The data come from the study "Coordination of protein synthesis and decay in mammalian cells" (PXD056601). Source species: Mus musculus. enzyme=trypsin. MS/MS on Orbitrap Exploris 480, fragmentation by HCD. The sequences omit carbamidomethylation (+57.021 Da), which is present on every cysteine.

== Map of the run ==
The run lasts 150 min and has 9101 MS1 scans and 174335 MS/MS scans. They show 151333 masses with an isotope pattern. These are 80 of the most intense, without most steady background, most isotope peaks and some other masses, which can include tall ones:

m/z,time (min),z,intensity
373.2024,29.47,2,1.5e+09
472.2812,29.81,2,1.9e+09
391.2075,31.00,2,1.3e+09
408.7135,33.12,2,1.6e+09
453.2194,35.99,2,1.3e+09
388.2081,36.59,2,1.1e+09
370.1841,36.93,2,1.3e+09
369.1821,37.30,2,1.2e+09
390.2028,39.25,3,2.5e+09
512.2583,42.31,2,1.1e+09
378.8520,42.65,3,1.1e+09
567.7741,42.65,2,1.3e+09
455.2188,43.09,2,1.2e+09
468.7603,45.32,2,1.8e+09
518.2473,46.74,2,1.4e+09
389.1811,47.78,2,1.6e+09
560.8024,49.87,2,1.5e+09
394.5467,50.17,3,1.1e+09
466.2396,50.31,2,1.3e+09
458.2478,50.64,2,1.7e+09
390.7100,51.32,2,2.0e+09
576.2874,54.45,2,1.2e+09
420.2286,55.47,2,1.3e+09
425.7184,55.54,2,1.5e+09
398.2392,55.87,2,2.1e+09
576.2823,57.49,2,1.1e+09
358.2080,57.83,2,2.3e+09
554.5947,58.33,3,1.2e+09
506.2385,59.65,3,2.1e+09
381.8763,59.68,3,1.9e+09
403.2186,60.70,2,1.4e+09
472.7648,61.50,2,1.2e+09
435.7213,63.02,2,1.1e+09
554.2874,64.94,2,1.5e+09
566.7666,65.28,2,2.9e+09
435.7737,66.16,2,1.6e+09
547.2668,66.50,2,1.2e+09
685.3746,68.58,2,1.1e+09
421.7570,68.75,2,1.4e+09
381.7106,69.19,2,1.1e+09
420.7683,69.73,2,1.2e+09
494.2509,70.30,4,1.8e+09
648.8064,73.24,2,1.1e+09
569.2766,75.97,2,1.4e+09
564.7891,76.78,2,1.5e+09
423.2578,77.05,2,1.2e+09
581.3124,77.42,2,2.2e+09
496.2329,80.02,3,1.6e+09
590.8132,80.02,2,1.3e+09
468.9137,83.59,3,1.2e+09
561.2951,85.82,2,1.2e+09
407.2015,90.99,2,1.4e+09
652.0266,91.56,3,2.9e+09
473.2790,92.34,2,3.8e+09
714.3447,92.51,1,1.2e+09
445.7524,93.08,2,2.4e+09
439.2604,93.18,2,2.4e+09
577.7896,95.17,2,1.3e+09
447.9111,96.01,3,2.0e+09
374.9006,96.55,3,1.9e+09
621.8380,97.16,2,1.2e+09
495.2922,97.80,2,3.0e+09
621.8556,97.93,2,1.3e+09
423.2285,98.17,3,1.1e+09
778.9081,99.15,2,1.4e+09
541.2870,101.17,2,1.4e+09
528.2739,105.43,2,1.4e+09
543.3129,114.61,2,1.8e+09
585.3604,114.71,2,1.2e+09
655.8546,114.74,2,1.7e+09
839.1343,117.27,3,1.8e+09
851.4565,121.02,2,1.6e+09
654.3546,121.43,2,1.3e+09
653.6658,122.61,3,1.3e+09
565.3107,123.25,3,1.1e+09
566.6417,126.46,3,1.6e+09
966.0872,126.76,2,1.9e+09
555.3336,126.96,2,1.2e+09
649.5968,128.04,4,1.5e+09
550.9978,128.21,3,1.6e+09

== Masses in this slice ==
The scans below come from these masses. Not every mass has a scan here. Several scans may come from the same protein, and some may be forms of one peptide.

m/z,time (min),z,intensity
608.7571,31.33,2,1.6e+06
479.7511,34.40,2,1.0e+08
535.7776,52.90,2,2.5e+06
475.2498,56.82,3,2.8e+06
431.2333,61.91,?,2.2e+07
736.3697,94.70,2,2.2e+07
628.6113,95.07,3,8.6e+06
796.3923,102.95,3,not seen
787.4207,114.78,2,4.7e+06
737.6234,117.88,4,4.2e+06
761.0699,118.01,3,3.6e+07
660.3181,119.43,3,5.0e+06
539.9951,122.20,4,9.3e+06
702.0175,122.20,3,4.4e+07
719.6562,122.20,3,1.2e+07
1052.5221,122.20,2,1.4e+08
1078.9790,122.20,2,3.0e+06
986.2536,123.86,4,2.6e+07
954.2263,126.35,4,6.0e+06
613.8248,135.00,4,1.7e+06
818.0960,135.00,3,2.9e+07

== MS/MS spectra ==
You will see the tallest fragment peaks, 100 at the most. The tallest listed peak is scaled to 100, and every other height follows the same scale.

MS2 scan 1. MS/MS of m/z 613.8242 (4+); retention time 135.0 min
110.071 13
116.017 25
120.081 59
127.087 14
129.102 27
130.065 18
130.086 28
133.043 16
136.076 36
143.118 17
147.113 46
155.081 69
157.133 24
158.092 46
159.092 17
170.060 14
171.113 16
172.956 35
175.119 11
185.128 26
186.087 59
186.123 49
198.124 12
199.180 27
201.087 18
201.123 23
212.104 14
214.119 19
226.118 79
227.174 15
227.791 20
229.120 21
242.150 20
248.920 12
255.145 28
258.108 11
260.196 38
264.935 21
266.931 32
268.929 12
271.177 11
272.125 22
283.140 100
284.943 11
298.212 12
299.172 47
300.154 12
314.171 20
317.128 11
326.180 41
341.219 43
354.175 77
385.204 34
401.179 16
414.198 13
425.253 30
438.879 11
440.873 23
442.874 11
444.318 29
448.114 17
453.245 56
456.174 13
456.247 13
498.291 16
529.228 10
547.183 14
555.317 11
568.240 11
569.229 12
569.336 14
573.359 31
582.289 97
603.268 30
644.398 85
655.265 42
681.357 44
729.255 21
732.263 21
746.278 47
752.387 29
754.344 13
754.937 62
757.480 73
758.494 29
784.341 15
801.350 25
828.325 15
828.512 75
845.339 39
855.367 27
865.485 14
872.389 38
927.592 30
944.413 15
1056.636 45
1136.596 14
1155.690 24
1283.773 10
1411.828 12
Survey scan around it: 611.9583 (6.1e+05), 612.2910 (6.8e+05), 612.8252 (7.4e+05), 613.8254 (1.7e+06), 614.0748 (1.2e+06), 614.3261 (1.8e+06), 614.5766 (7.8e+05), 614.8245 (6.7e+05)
Matched peaks: 129.102 = y(1)-H2O | 130.086 = y(1)-NH3 | 133.043 = imm(C(cam)) | 147.113 = y(1) | 158.092 = a(2) | 186.087 = b(2) | 226.118 = int PGA | 260.196 = y(2) | 271.177 = a(3) | 272.125 = int AEA | 283.140 = int PGAG | 298.212 = int ALI | 299.172 = b(3) | 300.154 = int AID | 314.171 = int LAE | 317.128 = int GCV | 354.175 = int PGAGA | 414.198 = b(4) | 444.318 = y(4) | 448.114 = int DDGC | 453.245 = int PGAGAV | 529.228 = b(5) | 568.240 = b(6)-H2O | 569.229 = b(6)-NH3 | 573.359 = y(5) | 644.398 = y(6) | 729.255 = b(7)-NH3 | 746.278 = b(7) | 754.937 = y(16)^2+ | 757.480 = y(7) | 828.325 = b(8)-NH3 | 828.512 = y(8) | 845.339 = b(8) | 927.592 = y(9) | 944.413 = b(9) | 1056.636 = y(10) | 1155.690 = y(11) | 1283.773 = y(13) | 1411.828 = y(15)
First choice: NAIDDGCVVPGAGAVEVALAEALIK (0.99)
From: T-complex protein 1 subunit zeta (Cct6a, P80317)

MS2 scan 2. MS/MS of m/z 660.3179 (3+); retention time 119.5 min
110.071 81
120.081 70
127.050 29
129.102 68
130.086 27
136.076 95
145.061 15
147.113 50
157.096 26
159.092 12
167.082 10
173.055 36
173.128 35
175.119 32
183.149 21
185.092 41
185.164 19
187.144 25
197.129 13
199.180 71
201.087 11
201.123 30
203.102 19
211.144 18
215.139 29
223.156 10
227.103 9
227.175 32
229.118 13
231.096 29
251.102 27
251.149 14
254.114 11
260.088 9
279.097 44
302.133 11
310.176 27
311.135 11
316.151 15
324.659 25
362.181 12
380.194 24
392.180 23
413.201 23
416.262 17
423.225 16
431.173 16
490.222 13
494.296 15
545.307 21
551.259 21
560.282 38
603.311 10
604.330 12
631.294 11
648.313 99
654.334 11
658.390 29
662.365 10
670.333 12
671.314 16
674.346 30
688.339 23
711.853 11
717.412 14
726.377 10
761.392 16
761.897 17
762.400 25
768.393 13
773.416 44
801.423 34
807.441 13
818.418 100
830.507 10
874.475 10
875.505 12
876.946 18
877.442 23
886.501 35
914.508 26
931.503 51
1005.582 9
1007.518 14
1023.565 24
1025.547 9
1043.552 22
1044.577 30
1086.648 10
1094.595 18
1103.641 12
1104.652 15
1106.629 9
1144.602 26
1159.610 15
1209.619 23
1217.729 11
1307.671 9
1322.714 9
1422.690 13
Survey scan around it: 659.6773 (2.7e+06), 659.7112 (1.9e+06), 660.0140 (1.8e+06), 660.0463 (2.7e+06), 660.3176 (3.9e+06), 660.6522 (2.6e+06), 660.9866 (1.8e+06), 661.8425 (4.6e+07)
Matched peaks: 110.071 = imm(H) | 120.081 = imm(F) | 129.102 = y(1)-H2O | 130.086 = y(1)-NH3 | 136.076 = imm(Y) | 145.061 = a(2) | 147.113 = y(1) | 173.055 = b(2) | 260.088 = b(3) | 316.151 = int SID | 392.180 = int IDY | 413.201 = int PSID | 423.225 = y(3) | 560.282 = y(4) | 654.334 = y(10)^2+ | 670.333 = y(5)-H2O | 671.314 = y(5)-NH3 | 688.339 = y(5) | 711.853 = y(11)^2+ | 768.393 = y(12)^2+ | 801.423 = y(6) | 914.508 = y(7) | 1025.547 = y(8)-H2O | 1043.552 = y(8) | 1144.602 = y(9) | 1307.671 = y(10) | 1422.690 = y(11)
First choice: GDSPSIDYTELLQHFEK (0.99)
From: Protein VAC14 homolog (Vac14, Q80WQ2)
Further peaks fit a co-eluting peptide: ILTEAEIDAHLVALAERD [z=3] - 227.175 = b(2) | 490.222 = y(4) | 603.311 = y(5) | 674.346 = y(6) | 773.416 = y(7) | 886.501 = y(8) | 1023.565 = y(9) | 1094.595 = y(10) | 1209.619 = y(11) | 1322.714 = y(12)

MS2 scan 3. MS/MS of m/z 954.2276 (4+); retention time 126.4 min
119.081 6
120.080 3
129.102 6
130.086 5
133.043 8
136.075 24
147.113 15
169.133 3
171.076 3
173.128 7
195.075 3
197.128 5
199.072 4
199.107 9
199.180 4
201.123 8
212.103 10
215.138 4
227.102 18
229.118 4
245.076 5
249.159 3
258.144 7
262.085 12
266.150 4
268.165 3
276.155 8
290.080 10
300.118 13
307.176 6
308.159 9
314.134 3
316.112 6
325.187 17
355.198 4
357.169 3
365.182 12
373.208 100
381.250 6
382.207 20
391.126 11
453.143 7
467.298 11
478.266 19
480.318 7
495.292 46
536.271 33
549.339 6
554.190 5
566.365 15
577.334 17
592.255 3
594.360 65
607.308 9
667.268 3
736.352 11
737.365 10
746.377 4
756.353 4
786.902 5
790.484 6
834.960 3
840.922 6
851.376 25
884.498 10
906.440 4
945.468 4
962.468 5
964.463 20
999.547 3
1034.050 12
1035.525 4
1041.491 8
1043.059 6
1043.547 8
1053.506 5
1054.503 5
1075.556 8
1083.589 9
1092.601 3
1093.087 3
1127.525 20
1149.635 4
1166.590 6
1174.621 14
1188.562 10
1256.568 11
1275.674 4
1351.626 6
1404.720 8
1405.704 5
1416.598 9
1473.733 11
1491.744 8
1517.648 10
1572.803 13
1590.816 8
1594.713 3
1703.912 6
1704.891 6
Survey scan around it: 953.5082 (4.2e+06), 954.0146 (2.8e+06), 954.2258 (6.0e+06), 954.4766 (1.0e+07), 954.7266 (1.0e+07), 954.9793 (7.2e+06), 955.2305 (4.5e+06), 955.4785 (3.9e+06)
Matched peaks: 129.102 = y(1)-H2O | 130.086 = y(1)-NH3 | 133.043 = imm(C(cam)) | 136.075 = imm(Y) | 147.113 = y(1) | 169.133 = int VP-CO | 173.128 = int VT-CO | 195.075 = b(2)-NH3 | 197.128 = int VP | 199.107 = int PE-CO | 201.123 = int VT | 212.103 = b(2) | 215.138 = int IT | 227.102 = int PE | 229.118 = int LD | 245.076 = int DE | 258.144 = y(2)-H2O | 262.085 = int TC | 268.165 = int PLG | 276.155 = y(2) | 290.080 = int CE | 307.176 = b(3)-H2O | 308.159 = b(3)-NH3 | 316.112 = int DEA | 325.187 = b(3) | 355.198 = y(3)-H2O | 365.182 = b(4)-NH3 | 373.208 = y(3) | 381.250 = int PLGL | 382.207 = b(4) | 391.126 = int TCE | 453.143 = int CEY | 467.298 = a(5) | 478.266 = b(5)-NH3 | 480.318 = int PLGLV | 495.292 = b(5) | 536.271 = y(4) | 554.190 = int TCEY | 566.365 = a(6) | 577.334 = b(6)-NH3 | 594.360 = b(6) | 607.308 = y(5) | 736.352 = y(6) | 790.484 = b(8) | 834.960 = b(16)^2+ | 851.376 = y(7) | 884.498 = b(17)^2+ | 964.463 = y(8) | 1034.050 = b(20)-H2O^2+ | 1043.059 = b(20)^2+ | 1083.589 = b(21)-H2O^2+ | 1127.525 = y(9) | 1256.568 = y(10) | 1416.598 = y(11) | 1517.648 = y(12)
First choice: NPLGLVPVLENSQGHLVTESVITCEYLDEAYPEK (0.99)
From: Glutathione S-transferase omega-1 (Gsto1, O09131)

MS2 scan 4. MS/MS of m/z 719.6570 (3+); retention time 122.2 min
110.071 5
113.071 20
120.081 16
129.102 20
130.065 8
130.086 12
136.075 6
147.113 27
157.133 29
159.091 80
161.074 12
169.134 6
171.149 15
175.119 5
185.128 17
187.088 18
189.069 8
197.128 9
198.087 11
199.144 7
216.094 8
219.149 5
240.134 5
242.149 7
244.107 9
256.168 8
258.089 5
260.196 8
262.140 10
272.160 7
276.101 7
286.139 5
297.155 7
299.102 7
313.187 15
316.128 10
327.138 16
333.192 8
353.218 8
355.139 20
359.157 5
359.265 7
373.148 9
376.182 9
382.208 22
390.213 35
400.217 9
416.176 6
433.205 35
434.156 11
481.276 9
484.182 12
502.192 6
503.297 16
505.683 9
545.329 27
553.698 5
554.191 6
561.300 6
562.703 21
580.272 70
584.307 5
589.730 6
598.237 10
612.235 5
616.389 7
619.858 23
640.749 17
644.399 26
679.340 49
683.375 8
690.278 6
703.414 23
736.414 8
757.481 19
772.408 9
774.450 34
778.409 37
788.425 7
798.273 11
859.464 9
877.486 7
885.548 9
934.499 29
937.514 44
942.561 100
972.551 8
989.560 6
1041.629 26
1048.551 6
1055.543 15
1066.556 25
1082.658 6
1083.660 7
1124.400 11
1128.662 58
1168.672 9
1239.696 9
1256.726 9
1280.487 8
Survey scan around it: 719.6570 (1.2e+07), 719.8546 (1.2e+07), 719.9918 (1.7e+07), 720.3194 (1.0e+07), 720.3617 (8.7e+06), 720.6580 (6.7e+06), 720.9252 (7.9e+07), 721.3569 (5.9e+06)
Matched peaks: 120.081 = imm(F) | 129.102 = y(1)-H2O | 130.086 = y(1)-NH3 | 147.113 = y(1) | 161.074 = a(2) | 189.069 = b(2) | 256.168 = int VGV | 258.089 = b(3)-H2O | 262.140 = y(2) | 276.101 = b(3) | 359.157 = y(3)-NH3 | 376.182 = y(3) | 416.176 = y(4)-NH3 | 433.205 = y(4) | 580.272 = y(5) | 679.340 = y(6) | 778.409 = y(7) | 798.273 = b(7) | 859.464 = y(8)-H2O | 934.499 = y(9) | 1280.487 = b(12)
First choice: GMSLNLEPDNVGVVVFGNDK with an iron(III) ion in place of three protons (+52.911 Da) (unlocalised) (0.90)
From: ATP synthase F(1) complex subunit alpha, mitochondrial (Atp5f1a, Q03265)

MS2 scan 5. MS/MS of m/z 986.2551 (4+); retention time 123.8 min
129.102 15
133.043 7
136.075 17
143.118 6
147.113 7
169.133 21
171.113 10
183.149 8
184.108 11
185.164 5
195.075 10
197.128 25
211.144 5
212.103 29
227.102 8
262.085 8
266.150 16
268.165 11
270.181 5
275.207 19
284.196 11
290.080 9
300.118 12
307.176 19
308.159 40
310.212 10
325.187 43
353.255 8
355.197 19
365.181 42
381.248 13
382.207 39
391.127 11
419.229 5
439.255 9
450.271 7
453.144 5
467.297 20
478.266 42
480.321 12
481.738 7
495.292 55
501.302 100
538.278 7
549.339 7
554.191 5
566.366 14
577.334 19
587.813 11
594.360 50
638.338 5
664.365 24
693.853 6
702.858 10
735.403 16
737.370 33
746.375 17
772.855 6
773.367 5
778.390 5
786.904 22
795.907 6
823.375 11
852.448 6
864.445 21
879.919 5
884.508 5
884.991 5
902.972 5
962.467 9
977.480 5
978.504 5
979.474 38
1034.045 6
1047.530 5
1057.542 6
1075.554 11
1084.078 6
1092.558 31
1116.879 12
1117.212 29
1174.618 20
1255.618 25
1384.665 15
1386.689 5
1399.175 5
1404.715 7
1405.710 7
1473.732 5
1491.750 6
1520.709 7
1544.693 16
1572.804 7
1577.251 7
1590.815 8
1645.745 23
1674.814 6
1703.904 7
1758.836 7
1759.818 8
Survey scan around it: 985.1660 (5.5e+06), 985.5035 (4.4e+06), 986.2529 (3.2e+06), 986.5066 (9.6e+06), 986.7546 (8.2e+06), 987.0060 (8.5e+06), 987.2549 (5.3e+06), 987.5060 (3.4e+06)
Relative to scan 3, this peptide measures about 128.11 Da heavier. Recurring here: that scan's b(2), b(3), b(4), b(5), b(6) and y(1). Moved by the same mass: that scan's y(4) to 664.365 (y(5) here), y(5) to 735.403 (y(6) here), y(6) to 864.445 (y(7) here), y(7) to 979.474 (y(8) here), y(8) to 1092.558 (y(9) here).
Matched peaks: 129.102 = y(1)-H2O | 133.043 = imm(C(cam)) | 136.075 = imm(Y) | 143.118 = int LG-CO | 147.113 = y(1) | 169.133 = int VP-CO | 171.113 = int LG | 183.149 = int PL-CO | 184.108 = a(2) | 195.075 = b(2)-NH3 | 197.128 = int VP | 211.144 = int PL | 212.103 = b(2) | 227.102 = int PE | 262.085 = int TC | 268.165 = int PLG | 270.181 = int GLV | 275.207 = y(2) | 284.196 = int LGL | 290.080 = int CE | 307.176 = b(3)-H2O | 308.159 = b(3)-NH3 | 310.212 = int LVP | 325.187 = b(3) | 355.197 = int PEK | 365.181 = b(4)-NH3 | 381.248 = int PLGL | 382.207 = b(4) | 391.127 = int TCE | 439.255 = int PVLE | 453.144 = int CEY | 467.297 = a(5) | 478.266 = b(5)-NH3 | 480.321 = int PLGLV | 495.292 = b(5) | 501.302 = y(4) | 554.191 = int TCEY | 566.366 = a(6) | 577.334 = b(6)-NH3 | 594.360 = b(6) | 664.365 = y(5) | 735.403 = y(6) | 772.855 = y(12)^2+ | 823.375 = y(13)^2+ | 864.445 = y(7) | 879.919 = y(14)^2+ | 979.474 = y(8) | 1034.045 = b(20)-H2O^2+ | 1084.078 = b(21)-NH3^2+ | 1092.558 = y(9) | 1116.879 = y(29)^3+ | 1117.212 = y(29)^3+ M+1 | 1255.618 = y(10) | 1384.665 = y(11) | 1544.693 = y(12) | 1645.745 = y(13) | 1674.814 = y(29)^2+ | 1758.836 = y(14)
First choice: NPLGLVPVLENSQGHLVTESVITCEYLDEAYPEKK (0.99)
From: Glutathione S-transferase omega-1 (Gsto1, O09131)

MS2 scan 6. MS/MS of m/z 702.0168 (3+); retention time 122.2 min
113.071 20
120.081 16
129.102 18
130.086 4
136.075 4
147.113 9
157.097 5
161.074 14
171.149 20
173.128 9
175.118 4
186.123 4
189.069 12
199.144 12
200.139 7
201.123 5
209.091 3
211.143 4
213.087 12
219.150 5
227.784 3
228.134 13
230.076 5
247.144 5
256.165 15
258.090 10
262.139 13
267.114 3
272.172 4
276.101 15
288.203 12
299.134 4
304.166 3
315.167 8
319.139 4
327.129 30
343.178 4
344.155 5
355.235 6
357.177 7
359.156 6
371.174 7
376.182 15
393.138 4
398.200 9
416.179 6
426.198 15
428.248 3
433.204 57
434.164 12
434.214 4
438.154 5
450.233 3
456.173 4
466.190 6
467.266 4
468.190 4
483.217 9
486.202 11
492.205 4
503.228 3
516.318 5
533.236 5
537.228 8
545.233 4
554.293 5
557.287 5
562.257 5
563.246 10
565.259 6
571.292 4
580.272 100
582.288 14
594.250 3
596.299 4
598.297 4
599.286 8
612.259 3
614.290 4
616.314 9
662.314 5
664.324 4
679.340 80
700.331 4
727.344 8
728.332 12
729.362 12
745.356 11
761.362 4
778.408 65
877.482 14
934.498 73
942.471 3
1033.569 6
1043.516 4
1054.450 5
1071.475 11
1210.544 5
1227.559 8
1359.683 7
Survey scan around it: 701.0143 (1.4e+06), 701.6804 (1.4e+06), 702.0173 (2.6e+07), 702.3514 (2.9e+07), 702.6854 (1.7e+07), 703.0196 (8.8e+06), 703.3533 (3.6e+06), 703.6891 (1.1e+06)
Compared with scan 4, the neutral mass is about 52.92 Da lighter. Recurring here: that scan's y(1), y(2), y(3), y(4), y(5), y(6), y(7) and y(9). Shifted by that mass: that scan's b(7) to 745.356, b(12) to 1227.559.
Matched peaks: 120.081 = imm(F) | 129.102 = y(1)-H2O | 130.086 = y(1)-NH3 | 147.113 = y(1) | 157.097 = int VG | 161.074 = a(2) | 171.149 = int VV-CO | 173.128 = int SL-CO | 189.069 = b(2) | 199.144 = int VV | 200.139 = int LN-CO | 201.123 = int SL | 213.087 = int PD | 219.150 = int VF-CO | 228.134 = int LN | 230.076 = int DN | 247.144 = int VF | 256.165 = int VGV | 258.090 = b(3)-H2O | 262.139 = y(2) | 276.101 = b(3) | 304.166 = int VFG | 315.167 = int SLN | 319.139 = int FGN | 327.129 = int PDN | 355.235 = int VGVV | 357.177 = int NLE | 359.156 = y(3)-NH3 | 371.174 = b(4)-H2O | 376.182 = y(3) | 416.179 = y(4)-NH3 | 426.198 = int PDNV | 428.248 = int SLNL | 433.204 = y(4) | 434.164 = int FGND | 456.173 = int EPDN | 483.217 = int PDNVG | 486.202 = b(5)-NH3 | 503.228 = b(5) | 562.257 = y(5)-H2O | 563.246 = y(5)-NH3 | 580.272 = y(5) | 582.288 = int PDNVGV | 598.297 = b(6)-H2O | 599.286 = b(6)-NH3 | 616.314 = b(6) | 662.314 = y(6)-NH3 | 679.340 = y(6) | 727.344 = b(7)-H2O | 728.332 = b(7)-NH3 | 745.356 = b(7) | 778.408 = y(7) | 877.482 = y(8) | 934.498 = y(9) | 1033.569 = y(10) | 1054.450 = b(10)-NH3 | 1071.475 = b(10) | 1210.544 = b(12)-NH3 | 1227.559 = b(12) | 1359.683 = y(13)
First choice: GMSLNLEPDNVGVVVFGNDK (0.99)
From: ATP synthase F(1) complex subunit alpha, mitochondrial (Atp5f1a, Q03265)

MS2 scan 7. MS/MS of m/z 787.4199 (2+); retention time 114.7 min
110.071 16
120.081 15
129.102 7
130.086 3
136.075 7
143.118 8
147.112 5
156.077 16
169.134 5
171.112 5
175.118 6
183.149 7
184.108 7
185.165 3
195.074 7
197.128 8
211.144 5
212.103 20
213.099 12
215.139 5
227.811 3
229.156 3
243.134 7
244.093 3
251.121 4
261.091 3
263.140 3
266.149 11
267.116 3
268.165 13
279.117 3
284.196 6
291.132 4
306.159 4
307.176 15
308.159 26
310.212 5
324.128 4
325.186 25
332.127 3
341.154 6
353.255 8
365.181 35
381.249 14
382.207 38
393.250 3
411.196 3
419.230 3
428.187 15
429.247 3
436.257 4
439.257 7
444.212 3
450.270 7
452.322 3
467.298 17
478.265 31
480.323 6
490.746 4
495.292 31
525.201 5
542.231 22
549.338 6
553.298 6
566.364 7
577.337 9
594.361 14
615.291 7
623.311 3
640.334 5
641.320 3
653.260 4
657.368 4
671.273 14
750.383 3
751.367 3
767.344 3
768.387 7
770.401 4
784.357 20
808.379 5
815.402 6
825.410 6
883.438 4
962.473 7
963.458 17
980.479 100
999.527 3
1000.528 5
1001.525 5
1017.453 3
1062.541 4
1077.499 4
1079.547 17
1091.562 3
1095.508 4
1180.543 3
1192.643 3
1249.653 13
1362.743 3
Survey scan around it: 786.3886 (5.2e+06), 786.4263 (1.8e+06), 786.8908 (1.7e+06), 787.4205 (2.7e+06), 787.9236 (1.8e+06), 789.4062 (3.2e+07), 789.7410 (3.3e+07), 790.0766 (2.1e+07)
Against scan 3, the neutral mass is about 2240.06 Da lighter. Shared peaks include that scan's b(2), b(3), b(4), b(5) and b(6).
Matched peaks: 110.071 = imm(H) | 143.118 = int LG-CO | 156.077 = y(1) | 169.134 = int VP-CO | 171.112 = int LG | 183.149 = int PL-CO | 184.108 = a(2) | 195.074 = b(2)-NH3 | 197.128 = int VP | 211.144 = int PL | 212.103 = b(2) | 213.099 = y(2) | 215.139 = int LE-CO | 243.134 = int LE | 244.093 = int EN | 268.165 = int PLG | 284.196 = int LGL | 307.176 = b(3)-H2O | 308.159 = b(3)-NH3 | 310.212 = int LVP | 324.128 = y(3)-NH3 | 325.186 = b(3) | 341.154 = y(3) | 365.181 = b(4)-NH3 | 381.249 = int PLGL | 382.207 = b(4) | 428.187 = y(4) | 439.257 = int PVLE | 444.212 = int LENS | 467.298 = a(5) | 478.265 = b(5)-NH3 | 490.746 = y(9)^2+ | 495.292 = b(5) | 525.201 = y(5)-NH3 | 542.231 = y(5) | 553.298 = int PVLEN | 566.364 = a(6) | 577.337 = b(6)-NH3 | 594.361 = b(6) | 640.334 = int PVLENS | 653.260 = y(6)-H2O | 671.273 = y(6) | 784.357 = y(7) | 962.473 = y(9)-H2O | 963.458 = y(9)-NH3 | 980.479 = y(9) | 1079.547 = y(10) | 1249.653 = y(12) | 1362.743 = y(13)
First choice: NPLGLVPVLENSQGH (0.99)
From: Glutathione S-transferase omega-1 (Gsto1, O09131)

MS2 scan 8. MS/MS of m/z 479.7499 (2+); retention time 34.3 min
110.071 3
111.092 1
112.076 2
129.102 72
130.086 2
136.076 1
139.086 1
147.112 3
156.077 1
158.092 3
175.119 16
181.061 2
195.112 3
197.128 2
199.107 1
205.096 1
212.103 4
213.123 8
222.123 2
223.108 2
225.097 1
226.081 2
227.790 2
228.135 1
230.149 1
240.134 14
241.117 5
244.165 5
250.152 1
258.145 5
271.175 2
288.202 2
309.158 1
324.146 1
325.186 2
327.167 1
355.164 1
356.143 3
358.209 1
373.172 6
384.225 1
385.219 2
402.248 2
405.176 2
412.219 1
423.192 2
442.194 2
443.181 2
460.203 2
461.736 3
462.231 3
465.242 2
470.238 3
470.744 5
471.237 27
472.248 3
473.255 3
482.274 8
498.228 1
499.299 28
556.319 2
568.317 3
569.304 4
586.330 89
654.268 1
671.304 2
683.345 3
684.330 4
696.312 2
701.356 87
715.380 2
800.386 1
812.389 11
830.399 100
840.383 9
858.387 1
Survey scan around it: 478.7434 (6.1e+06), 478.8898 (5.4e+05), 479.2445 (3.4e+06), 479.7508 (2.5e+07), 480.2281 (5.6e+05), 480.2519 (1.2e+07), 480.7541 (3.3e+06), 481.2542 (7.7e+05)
Matched peaks: 158.092 = y(1)-NH3 | 175.119 = y(1) | 212.103 = int PN | 228.135 = int NL | 230.149 = a(2) | 240.134 = b(2)-H2O | 241.117 = b(2)-NH3 | 250.152 = y(4)^2+ | 258.145 = b(2) | 271.175 = y(2)-NH3 | 288.202 = y(2) | 325.186 = int PNL | 355.164 = b(3)-H2O | 356.143 = b(3)-NH3 | 373.172 = b(3) | 385.219 = y(3)-NH3 | 402.248 = y(3) | 412.219 = int SPNL | 442.194 = b(4)-H2O | 443.181 = b(4)-NH3 | 460.203 = b(4) | 470.744 = precursor-H2O^2+ | 471.237 = precursor-NH3^2+ | 482.274 = y(4)-NH3 | 499.299 = y(4) | 568.317 = y(5)-H2O | 569.304 = y(5)-NH3 | 586.330 = y(5) | 654.268 = b(6)-NH3 | 671.304 = b(6) | 683.345 = y(6)-H2O | 684.330 = y(6)-NH3 | 701.356 = y(6) | 812.389 = y(7)-H2O | 830.399 = y(7)
First choice: KEDSPNLR (0.99)
From: Glutathione S-transferase omega-1 (Gsto1, O09131)

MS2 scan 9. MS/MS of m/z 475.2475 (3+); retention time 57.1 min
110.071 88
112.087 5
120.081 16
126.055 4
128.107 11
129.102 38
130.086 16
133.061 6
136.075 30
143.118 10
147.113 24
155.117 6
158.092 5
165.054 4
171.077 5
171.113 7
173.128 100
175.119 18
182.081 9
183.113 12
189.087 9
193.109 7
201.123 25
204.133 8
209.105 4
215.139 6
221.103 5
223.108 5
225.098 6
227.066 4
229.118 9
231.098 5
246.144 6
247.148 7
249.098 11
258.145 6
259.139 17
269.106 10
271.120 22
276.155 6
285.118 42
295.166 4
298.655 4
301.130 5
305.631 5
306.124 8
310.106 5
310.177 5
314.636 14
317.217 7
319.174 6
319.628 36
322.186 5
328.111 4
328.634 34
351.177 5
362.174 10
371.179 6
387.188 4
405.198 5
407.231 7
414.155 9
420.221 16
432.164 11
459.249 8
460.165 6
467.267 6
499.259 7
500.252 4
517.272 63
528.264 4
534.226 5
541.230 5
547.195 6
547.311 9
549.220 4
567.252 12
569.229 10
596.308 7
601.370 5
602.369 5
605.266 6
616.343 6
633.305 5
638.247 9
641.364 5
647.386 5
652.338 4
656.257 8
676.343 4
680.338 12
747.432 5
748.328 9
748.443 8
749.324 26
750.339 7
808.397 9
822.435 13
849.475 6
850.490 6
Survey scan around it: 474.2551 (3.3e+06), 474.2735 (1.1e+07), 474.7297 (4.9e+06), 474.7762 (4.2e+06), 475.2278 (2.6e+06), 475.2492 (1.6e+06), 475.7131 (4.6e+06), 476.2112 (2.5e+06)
Matched peaks: 110.071 = imm(H) | 112.087 = imm(R-NH3) | 158.092 = y(1)-NH3 | 175.119 = y(1) | 259.139 = y(5)^2+ | 319.174 = y(3) | 351.177 = b(3) | 420.221 = y(4) | 499.259 = y(5)-H2O | 500.252 = y(5)-NH3 | 517.272 = y(5) | 567.252 = b(5) | 616.343 = y(6) | 652.338 = a(6) | 680.338 = b(6) | 808.397 = b(7)
First choice: VNHSELQVPTSGR (0.99)
From: Protein VAC14 homolog (Vac14, Q80WQ2)

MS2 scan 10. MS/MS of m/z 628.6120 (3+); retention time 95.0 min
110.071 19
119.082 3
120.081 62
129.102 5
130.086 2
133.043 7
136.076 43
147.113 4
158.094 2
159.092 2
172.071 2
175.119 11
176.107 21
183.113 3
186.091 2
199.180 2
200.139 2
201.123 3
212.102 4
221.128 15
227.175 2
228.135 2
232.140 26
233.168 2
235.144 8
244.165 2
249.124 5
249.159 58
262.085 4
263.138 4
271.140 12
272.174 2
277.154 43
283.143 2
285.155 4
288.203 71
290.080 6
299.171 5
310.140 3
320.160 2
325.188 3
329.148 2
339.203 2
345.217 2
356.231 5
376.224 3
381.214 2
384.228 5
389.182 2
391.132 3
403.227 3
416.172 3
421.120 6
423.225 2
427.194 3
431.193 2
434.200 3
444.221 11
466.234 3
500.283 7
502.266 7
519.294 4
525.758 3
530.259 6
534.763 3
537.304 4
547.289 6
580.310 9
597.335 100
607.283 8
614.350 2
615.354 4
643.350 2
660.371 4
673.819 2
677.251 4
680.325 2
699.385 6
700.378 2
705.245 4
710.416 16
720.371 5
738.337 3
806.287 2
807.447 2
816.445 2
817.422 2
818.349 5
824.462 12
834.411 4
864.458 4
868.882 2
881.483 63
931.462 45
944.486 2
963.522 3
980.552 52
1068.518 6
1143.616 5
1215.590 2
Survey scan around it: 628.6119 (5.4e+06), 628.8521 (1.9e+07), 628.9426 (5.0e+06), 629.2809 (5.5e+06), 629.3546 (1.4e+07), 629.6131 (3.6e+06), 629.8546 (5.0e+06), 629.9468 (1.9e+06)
Matched peaks: 110.071 = imm(H) | 120.081 = imm(F) | 133.043 = imm(C(cam)) | 136.076 = imm(Y) | 158.094 = y(1)-NH3 | 175.119 = y(1) | 221.128 = a(2) | 232.140 = y(2) | 249.124 = b(2) | 325.188 = int PNI | 416.172 = int MFH | 421.120 = int CEM | 427.194 = y(4)-NH3 | 444.221 = y(4) | 466.234 = y(8)^2+ | 525.758 = y(9)-H2O^2+ | 534.763 = y(9)^2+ | 607.283 = y(5) | 673.819 = y(11)^2+ | 720.371 = y(6) | 738.337 = y(12)^2+ | 818.349 = y(13)^2+ | 834.411 = y(7) | 868.882 = y(14)^2+ | 931.462 = y(8) | 1068.518 = y(9) | 1215.590 = y(10)
First choice: FTCEMFHPNIYPDGR (0.99)
From: Ubiquitin-conjugating enzyme E2 G2 (Ube2g2, P60605)
Further peaks fit a co-eluting peptide: IYVGNLPPDIR [z=2] - 277.154 = b(2) | 288.203 = y(2) | 376.224 = b(3) | 403.227 = y(3) | 500.283 = y(4) | 547.289 = b(5) | 597.335 = y(5) | 660.371 = b(6) | 710.416 = y(6) | 824.462 = y(7) | 881.483 = y(8) | 980.552 = y(9) | 1143.616 = y(10)

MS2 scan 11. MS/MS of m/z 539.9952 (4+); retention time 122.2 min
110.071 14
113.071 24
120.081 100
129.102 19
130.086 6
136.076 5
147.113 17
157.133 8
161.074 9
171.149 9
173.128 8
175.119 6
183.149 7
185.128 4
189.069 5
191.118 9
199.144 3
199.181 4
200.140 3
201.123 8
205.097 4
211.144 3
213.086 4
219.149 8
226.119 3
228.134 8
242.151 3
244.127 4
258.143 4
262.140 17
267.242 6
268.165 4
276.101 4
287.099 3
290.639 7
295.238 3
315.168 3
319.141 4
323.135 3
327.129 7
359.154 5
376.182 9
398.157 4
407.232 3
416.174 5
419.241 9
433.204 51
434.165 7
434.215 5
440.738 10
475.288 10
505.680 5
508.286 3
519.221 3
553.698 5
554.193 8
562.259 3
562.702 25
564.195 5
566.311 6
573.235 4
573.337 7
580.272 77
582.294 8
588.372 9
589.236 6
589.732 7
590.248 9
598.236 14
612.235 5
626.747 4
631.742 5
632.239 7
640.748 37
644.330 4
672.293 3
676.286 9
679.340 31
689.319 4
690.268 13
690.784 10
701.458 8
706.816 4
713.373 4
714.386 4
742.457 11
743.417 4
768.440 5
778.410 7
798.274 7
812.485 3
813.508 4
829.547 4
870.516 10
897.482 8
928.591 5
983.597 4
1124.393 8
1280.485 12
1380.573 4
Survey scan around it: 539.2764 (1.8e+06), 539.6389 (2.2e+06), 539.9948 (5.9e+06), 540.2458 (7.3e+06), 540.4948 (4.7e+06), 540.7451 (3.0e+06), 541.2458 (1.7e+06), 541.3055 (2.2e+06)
Same neutral mass as scan 4, at another charge and at about the same time. The peaks in common include that scan's b(12), y(1), y(2), y(3), y(4), y(5), y(6) and y(7).
Matched peaks: 120.081 = imm(F) | 129.102 = y(1)-H2O | 130.086 = y(1)-NH3 | 147.113 = y(1) | 161.074 = a(2) | 171.149 = int VV-CO | 173.128 = int SL-CO | 189.069 = b(2) | 199.144 = int VV | 200.140 = int LN-CO | 201.123 = int SL | 205.097 = int FG | 213.086 = int PD | 228.134 = int LN | 244.127 = y(2)-H2O | 262.140 = y(2) | 276.101 = b(3) | 287.099 = int GND | 290.639 = y(5)^2+ | 315.168 = int SLN | 319.141 = int FGN | 327.129 = int PDN | 359.154 = y(3)-NH3 | 376.182 = y(3) | 416.174 = y(4)-NH3 | 433.204 = y(4) | 434.165 = int FGND | 508.286 = y(10)-H2O^2+ | 562.259 = y(5)-H2O | 580.272 = y(5) | 679.340 = y(6) | 778.410 = y(7) | 1124.393 = b(10) | 1280.485 = b(12)
First choice: GMSLNLEPDNVGVVVFGNDK with an iron(III) ion in place of three protons (+52.911 Da) (unlocalised) (0.90)
From: ATP synthase F(1) complex subunit alpha, mitochondrial (Atp5f1a, Q03265)

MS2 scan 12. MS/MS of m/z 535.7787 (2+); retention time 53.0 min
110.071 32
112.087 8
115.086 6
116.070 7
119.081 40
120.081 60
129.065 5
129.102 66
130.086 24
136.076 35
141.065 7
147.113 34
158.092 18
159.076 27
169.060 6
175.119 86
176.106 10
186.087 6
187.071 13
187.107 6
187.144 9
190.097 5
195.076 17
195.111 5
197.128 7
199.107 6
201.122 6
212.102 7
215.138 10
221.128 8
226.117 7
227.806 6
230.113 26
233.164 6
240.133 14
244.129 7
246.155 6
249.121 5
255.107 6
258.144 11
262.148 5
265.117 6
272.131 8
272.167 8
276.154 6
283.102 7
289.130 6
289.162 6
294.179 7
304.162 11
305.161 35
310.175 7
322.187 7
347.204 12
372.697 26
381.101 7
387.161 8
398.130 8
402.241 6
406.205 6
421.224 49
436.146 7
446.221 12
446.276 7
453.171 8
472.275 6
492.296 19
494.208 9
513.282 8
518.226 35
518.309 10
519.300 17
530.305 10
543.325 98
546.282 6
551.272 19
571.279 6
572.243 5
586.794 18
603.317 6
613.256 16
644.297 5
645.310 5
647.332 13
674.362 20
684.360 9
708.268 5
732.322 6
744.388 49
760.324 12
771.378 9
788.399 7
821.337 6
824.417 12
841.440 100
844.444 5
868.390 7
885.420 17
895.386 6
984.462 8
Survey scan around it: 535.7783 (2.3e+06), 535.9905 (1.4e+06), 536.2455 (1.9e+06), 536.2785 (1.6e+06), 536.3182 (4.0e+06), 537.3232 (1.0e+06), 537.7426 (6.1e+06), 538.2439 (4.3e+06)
Matched peaks: 112.087 = imm(R-NH3) | 158.092 = y(1)-NH3 | 175.119 = y(1) | 212.102 = b(2)-H2O | 230.113 = b(2) | 304.162 = y(2) | 372.697 = y(6)^2+ | 406.205 = b(4)-H2O | 421.224 = y(7)^2+ | 546.282 = y(4) | 647.332 = y(5) | 744.388 = y(6) | 824.417 = y(7)-NH3 | 841.440 = y(7)
First choice: TQPPTIEER (0.99)
From: Peroxisomal biogenesis factor 39 (Pex39, Q9D727)

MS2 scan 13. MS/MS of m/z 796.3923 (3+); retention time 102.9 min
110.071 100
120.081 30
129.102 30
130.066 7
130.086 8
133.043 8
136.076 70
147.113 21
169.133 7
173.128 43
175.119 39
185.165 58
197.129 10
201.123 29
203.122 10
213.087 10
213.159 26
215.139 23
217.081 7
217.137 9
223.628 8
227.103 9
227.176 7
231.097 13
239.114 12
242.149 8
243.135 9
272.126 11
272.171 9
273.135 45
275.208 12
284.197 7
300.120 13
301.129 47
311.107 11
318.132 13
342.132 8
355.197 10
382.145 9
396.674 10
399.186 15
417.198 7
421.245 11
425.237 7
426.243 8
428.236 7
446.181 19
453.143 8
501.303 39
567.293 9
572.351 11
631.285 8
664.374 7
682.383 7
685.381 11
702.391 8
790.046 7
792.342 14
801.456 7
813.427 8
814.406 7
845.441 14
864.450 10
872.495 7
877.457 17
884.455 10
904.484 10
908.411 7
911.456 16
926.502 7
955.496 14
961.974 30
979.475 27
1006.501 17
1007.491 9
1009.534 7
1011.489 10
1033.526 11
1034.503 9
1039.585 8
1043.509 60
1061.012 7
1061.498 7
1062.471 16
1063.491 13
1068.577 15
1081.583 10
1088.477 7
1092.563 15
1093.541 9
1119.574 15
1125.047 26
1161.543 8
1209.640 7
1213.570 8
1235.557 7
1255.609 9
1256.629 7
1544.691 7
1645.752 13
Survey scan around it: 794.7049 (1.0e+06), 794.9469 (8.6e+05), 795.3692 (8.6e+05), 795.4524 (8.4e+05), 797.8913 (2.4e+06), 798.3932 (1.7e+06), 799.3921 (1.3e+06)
Compared with scan 5, the neutral mass is about 1554.84 Da lighter. Recurring here: scan 5's y(4), y(5), y(7), y(8), y(9), y(10), y(12) and y(13).
Matched peaks: 129.102 = y(1)-H2O | 130.086 = y(1)-NH3 | 133.043 = imm(C(cam)) | 136.076 = imm(Y) | 147.113 = y(1) | 185.165 = a(2) | 213.159 = b(2) | 242.149 = y(4)-H2O^2+ | 275.208 = y(2) | 300.120 = int TES-H2O | 318.132 = int TES | 355.197 = int PEK | 417.198 = int VTES | 425.237 = b(4)-H2O | 453.143 = int CEY | 501.303 = y(4) | 664.374 = y(5) | 864.450 = y(7) | 979.475 = y(8) | 1092.563 = y(9) | 1255.609 = y(10) | 1544.691 = y(12) | 1645.752 = y(13)
First choice: LVTESVITCEYLDEAYPEKK (0.99)
From: Glutathione S-transferase omega-1 (Gsto1, O09131)

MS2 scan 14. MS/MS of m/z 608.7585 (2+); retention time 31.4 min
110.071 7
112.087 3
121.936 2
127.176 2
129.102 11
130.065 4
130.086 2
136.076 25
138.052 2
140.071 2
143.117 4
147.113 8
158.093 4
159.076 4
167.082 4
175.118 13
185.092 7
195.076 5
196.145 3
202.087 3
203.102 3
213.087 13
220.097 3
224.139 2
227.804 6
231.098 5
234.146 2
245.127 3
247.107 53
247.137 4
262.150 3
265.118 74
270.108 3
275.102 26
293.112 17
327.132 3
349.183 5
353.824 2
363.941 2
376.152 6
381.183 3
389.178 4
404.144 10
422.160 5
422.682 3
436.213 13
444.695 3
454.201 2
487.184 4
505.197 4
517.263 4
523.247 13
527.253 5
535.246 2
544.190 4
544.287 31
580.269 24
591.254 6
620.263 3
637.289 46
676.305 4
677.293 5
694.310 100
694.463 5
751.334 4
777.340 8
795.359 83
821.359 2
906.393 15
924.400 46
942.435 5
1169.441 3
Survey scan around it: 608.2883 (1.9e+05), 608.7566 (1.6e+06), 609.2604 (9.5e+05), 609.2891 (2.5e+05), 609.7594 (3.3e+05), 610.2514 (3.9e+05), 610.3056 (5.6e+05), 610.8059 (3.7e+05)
Matched peaks: 112.087 = imm(R-NH3) | 136.076 = imm(Y) | 158.093 = y(1)-NH3 | 159.076 = int TG | 175.118 = y(1) | 203.102 = int ET-CO | 213.087 = int ET-H2O | 231.098 = int ET | 245.127 = y(2)-NH3 | 262.150 = y(2) | 265.118 = a(2) | 275.102 = b(2)-H2O | 293.112 = b(2) | 349.183 = y(3) | 389.178 = y(9)-H2O^2+ | 404.144 = b(3)-H2O | 422.160 = b(3) | 436.213 = y(4) | 505.197 = b(4)-H2O | 523.247 = y(5) | 580.269 = y(6) | 620.263 = y(7)-NH3 | 637.289 = y(7) | 676.305 = y(8)-H2O | 694.310 = y(8) | 777.340 = y(9)-H2O | 795.359 = y(9) | 906.393 = y(10)-H2O | 924.400 = y(10)
First choice: EYETGGGSSSSR (0.99)
From: RNA-binding protein 15 (Rbm15, Q0VBL3)

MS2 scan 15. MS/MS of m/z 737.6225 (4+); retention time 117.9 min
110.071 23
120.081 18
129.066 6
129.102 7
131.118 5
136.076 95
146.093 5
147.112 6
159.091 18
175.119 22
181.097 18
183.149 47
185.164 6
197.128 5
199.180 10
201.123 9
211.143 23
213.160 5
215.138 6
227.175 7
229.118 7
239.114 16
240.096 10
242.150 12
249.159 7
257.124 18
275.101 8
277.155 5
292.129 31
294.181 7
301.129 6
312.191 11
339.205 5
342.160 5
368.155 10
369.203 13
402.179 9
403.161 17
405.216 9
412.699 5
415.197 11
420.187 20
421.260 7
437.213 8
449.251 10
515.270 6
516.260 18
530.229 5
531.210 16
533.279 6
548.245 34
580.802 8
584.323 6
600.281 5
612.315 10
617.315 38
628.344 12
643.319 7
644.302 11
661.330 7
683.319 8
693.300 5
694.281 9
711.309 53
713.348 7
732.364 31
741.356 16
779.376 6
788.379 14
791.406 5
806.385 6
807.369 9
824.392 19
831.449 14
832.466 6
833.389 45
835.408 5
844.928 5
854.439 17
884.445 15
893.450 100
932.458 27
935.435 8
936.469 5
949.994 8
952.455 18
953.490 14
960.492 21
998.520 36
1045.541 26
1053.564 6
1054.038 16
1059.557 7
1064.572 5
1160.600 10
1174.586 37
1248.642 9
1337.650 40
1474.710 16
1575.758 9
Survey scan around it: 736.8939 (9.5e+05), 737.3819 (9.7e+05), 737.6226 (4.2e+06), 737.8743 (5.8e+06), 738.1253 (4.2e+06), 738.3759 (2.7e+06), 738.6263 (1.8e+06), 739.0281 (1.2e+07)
Matched peaks: 110.071 = imm(H) | 120.081 = imm(F) | 136.076 = imm(Y) | 175.119 = y(1) | 183.149 = int PL-CO | 185.164 = int LV-CO | 197.128 = int LT-H2O | 201.123 = int VT | 211.143 = int PL | 213.160 = int LV | 215.138 = int LT | 239.114 = int TH | 242.150 = int LQ | 249.159 = int YL-CO | 257.124 = int QQ | 275.101 = b(2)-NH3 | 277.155 = int YL | 292.129 = b(2) | 294.181 = int PLT-H2O | 301.129 = int HY | 312.191 = int PLT | 339.205 = int LQP | 369.203 = y(3) | 402.179 = b(3)-H2O | 403.161 = b(3)-NH3 | 405.216 = int QYL | 420.187 = b(3) | 449.251 = int PLTH | 548.245 = b(4) | 612.315 = int PLTHY | 617.315 = y(5) | 683.319 = a(5) | 693.300 = b(5)-H2O | 694.281 = b(5)-NH3 | 711.309 = b(5) | 741.356 = int PLTHYE | 779.376 = y(13)-H2O^2+ | 788.379 = y(13)^2+ | 806.385 = b(6)-H2O | 807.369 = b(6)-NH3 | 824.392 = b(6) | 833.389 = y(7) | 844.928 = y(14)^2+ | 884.445 = y(15)-H2O^2+ | 893.450 = y(15)^2+ | 932.458 = y(8) | 935.435 = b(7)-NH3 | 949.994 = y(16)^2+ | 952.455 = b(7) | 998.520 = y(17)^2+ | 1045.541 = y(9) | 1054.038 = y(18)-NH3^2+ | 1174.586 = y(10) | 1337.650 = y(11) | 1474.710 = y(12) | 1575.758 = y(13)
First choice: YQQQYLQPLPLTHYELVTDTFGHR (0.98)
From: RNA-binding protein 15 (Rbm15, Q0VBL3)

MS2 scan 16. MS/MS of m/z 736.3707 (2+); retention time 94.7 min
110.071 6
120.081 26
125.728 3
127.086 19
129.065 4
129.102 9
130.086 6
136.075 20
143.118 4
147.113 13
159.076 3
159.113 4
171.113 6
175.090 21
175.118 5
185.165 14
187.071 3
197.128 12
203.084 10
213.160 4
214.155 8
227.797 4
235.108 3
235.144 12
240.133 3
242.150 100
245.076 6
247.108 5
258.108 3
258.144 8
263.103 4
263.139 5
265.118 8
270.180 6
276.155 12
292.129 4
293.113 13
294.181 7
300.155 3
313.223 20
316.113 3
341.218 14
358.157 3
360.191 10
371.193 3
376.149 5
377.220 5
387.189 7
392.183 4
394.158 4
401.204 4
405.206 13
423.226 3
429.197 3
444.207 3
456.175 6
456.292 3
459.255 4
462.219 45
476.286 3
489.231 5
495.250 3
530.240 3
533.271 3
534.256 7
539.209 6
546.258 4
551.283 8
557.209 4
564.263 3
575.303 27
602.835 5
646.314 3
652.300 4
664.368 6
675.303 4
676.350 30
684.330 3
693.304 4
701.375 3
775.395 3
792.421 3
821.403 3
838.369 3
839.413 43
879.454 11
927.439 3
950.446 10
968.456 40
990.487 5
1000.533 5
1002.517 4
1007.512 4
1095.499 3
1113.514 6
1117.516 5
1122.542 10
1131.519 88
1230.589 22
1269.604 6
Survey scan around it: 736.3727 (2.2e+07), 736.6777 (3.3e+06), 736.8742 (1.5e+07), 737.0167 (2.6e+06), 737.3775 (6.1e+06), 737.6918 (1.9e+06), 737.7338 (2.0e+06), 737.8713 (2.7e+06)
Matched peaks: 129.065 = b(2) | 129.102 = y(1)-H2O | 130.086 = y(1)-NH3 | 136.075 = imm(Y) | 143.118 = int GL-CO | 147.113 = y(1) | 159.076 = int GE-CO | 171.113 = int GL | 185.165 = int LV-CO | 187.071 = int GE | 213.160 = int LV | 214.155 = a(3) | 235.144 = int VY-CO | 242.150 = b(3) | 247.108 = int YT-H2O | 258.144 = y(2)-H2O | 263.139 = int VY | 265.118 = int YT | 270.180 = int GLV | 276.155 = y(2) | 293.113 = int YE | 300.155 = int LGE | 313.223 = a(4) | 316.113 = int GEE | 341.218 = b(4) | 376.149 = int EYT-H2O | 387.189 = y(3)-H2O | 392.183 = int VYE | 394.158 = int EYT | 401.204 = int TLGE | 429.197 = int LGEE | 444.207 = y(4)-H2O | 456.175 = int YEY | 462.219 = y(4) | 575.303 = y(5) | 676.350 = y(6) | 821.403 = y(7)-H2O | 839.413 = y(7) | 950.446 = y(8)-H2O | 968.456 = y(8) | 1113.514 = y(9)-H2O | 1131.519 = y(9) | 1230.589 = y(10)
First choice: AGLVYEYTLGEEK (0.99)
From: T-complex protein 1 subunit zeta (Cct6a, P80317)

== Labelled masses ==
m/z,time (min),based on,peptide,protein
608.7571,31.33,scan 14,EYETGGGSSSSR,Rbm15
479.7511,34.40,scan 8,KEDSPNLR,Gsto1
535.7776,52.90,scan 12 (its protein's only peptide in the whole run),TQPPTIEER,Pex39 (rests on one peptide)
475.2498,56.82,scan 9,VNHSELQVPTSGR,Vac14
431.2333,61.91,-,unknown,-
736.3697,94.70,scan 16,AGLVYEYTLGEEK,Cct6a
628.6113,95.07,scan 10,FTCEMFHPNIYPDGR,Ube2g2
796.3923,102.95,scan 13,LVTESVITCEYLDEAYPEKK,Gsto1
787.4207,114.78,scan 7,NPLGLVPVLENSQGH,Gsto1
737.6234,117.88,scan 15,YQQQYLQPLPLTHYELVTDTFGHR,Rbm15
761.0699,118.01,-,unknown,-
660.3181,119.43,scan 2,GDSPSIDYTELLQHFEK,Vac14
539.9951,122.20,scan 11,GMSLNLEPDNVGVVVFGNDK with an iron(III) ion in place of three protons (+52.911 Da) (unlocalised),Atp5f1a
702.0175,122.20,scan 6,GMSLNLEPDNVGVVVFGNDK,Atp5f1a
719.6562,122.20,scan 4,"GMSLNLEPDNVGVVVFGNDK, carrying an iron(III) ion in place of three protons (+52.911 Da) at an undetermined site",Atp5f1a
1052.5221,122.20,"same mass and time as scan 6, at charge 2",GMSLNLEPDNVGVVVFGNDK,Atp5f1a
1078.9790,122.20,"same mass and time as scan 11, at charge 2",GMSLNLEPDNVGVVVFGNDK + an iron(III) ion in place of three protons (+52.911 Da) (site open),Atp5f1a
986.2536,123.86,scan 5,NPLGLVPVLENSQGHLVTESVITCEYLDEAYPEKK,Gsto1
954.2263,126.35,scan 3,NPLGLVPVLENSQGHLVTESVITCEYLDEAYPEK,Gsto1
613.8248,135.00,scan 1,NAIDDGCVVPGAGAVEVALAEALIK,Cct6a
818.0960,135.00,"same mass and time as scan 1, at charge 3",NAIDDGCVVPGAGAVEVALAEALIK,Cct6a

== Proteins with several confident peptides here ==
- Scans 1 and 16: 2 peptides of T-complex protein 1 subunit zeta (Cct6a, P80317). These scans cover residues 347-359 and 400-424 of its 531 residues.
- Scans 2 and 9: 2 peptides of Protein VAC14 homolog (Vac14, Q80WQ2). These scans cover residues 490-502 and 741-757 of its 782 residues.
- Scans 3, 5, 7, 8 and 13: 5 peptides of Glutathione S-transferase omega-1 (Gsto1, O09131). These scans cover residues 67-101 and 136-143 of its 240 residues.
- Scans 14 and 15: 2 peptides of RNA-binding protein 15 (Rbm15, Q0VBL3). These scans cover residues 110-121 and 532-555 of its 962 residues.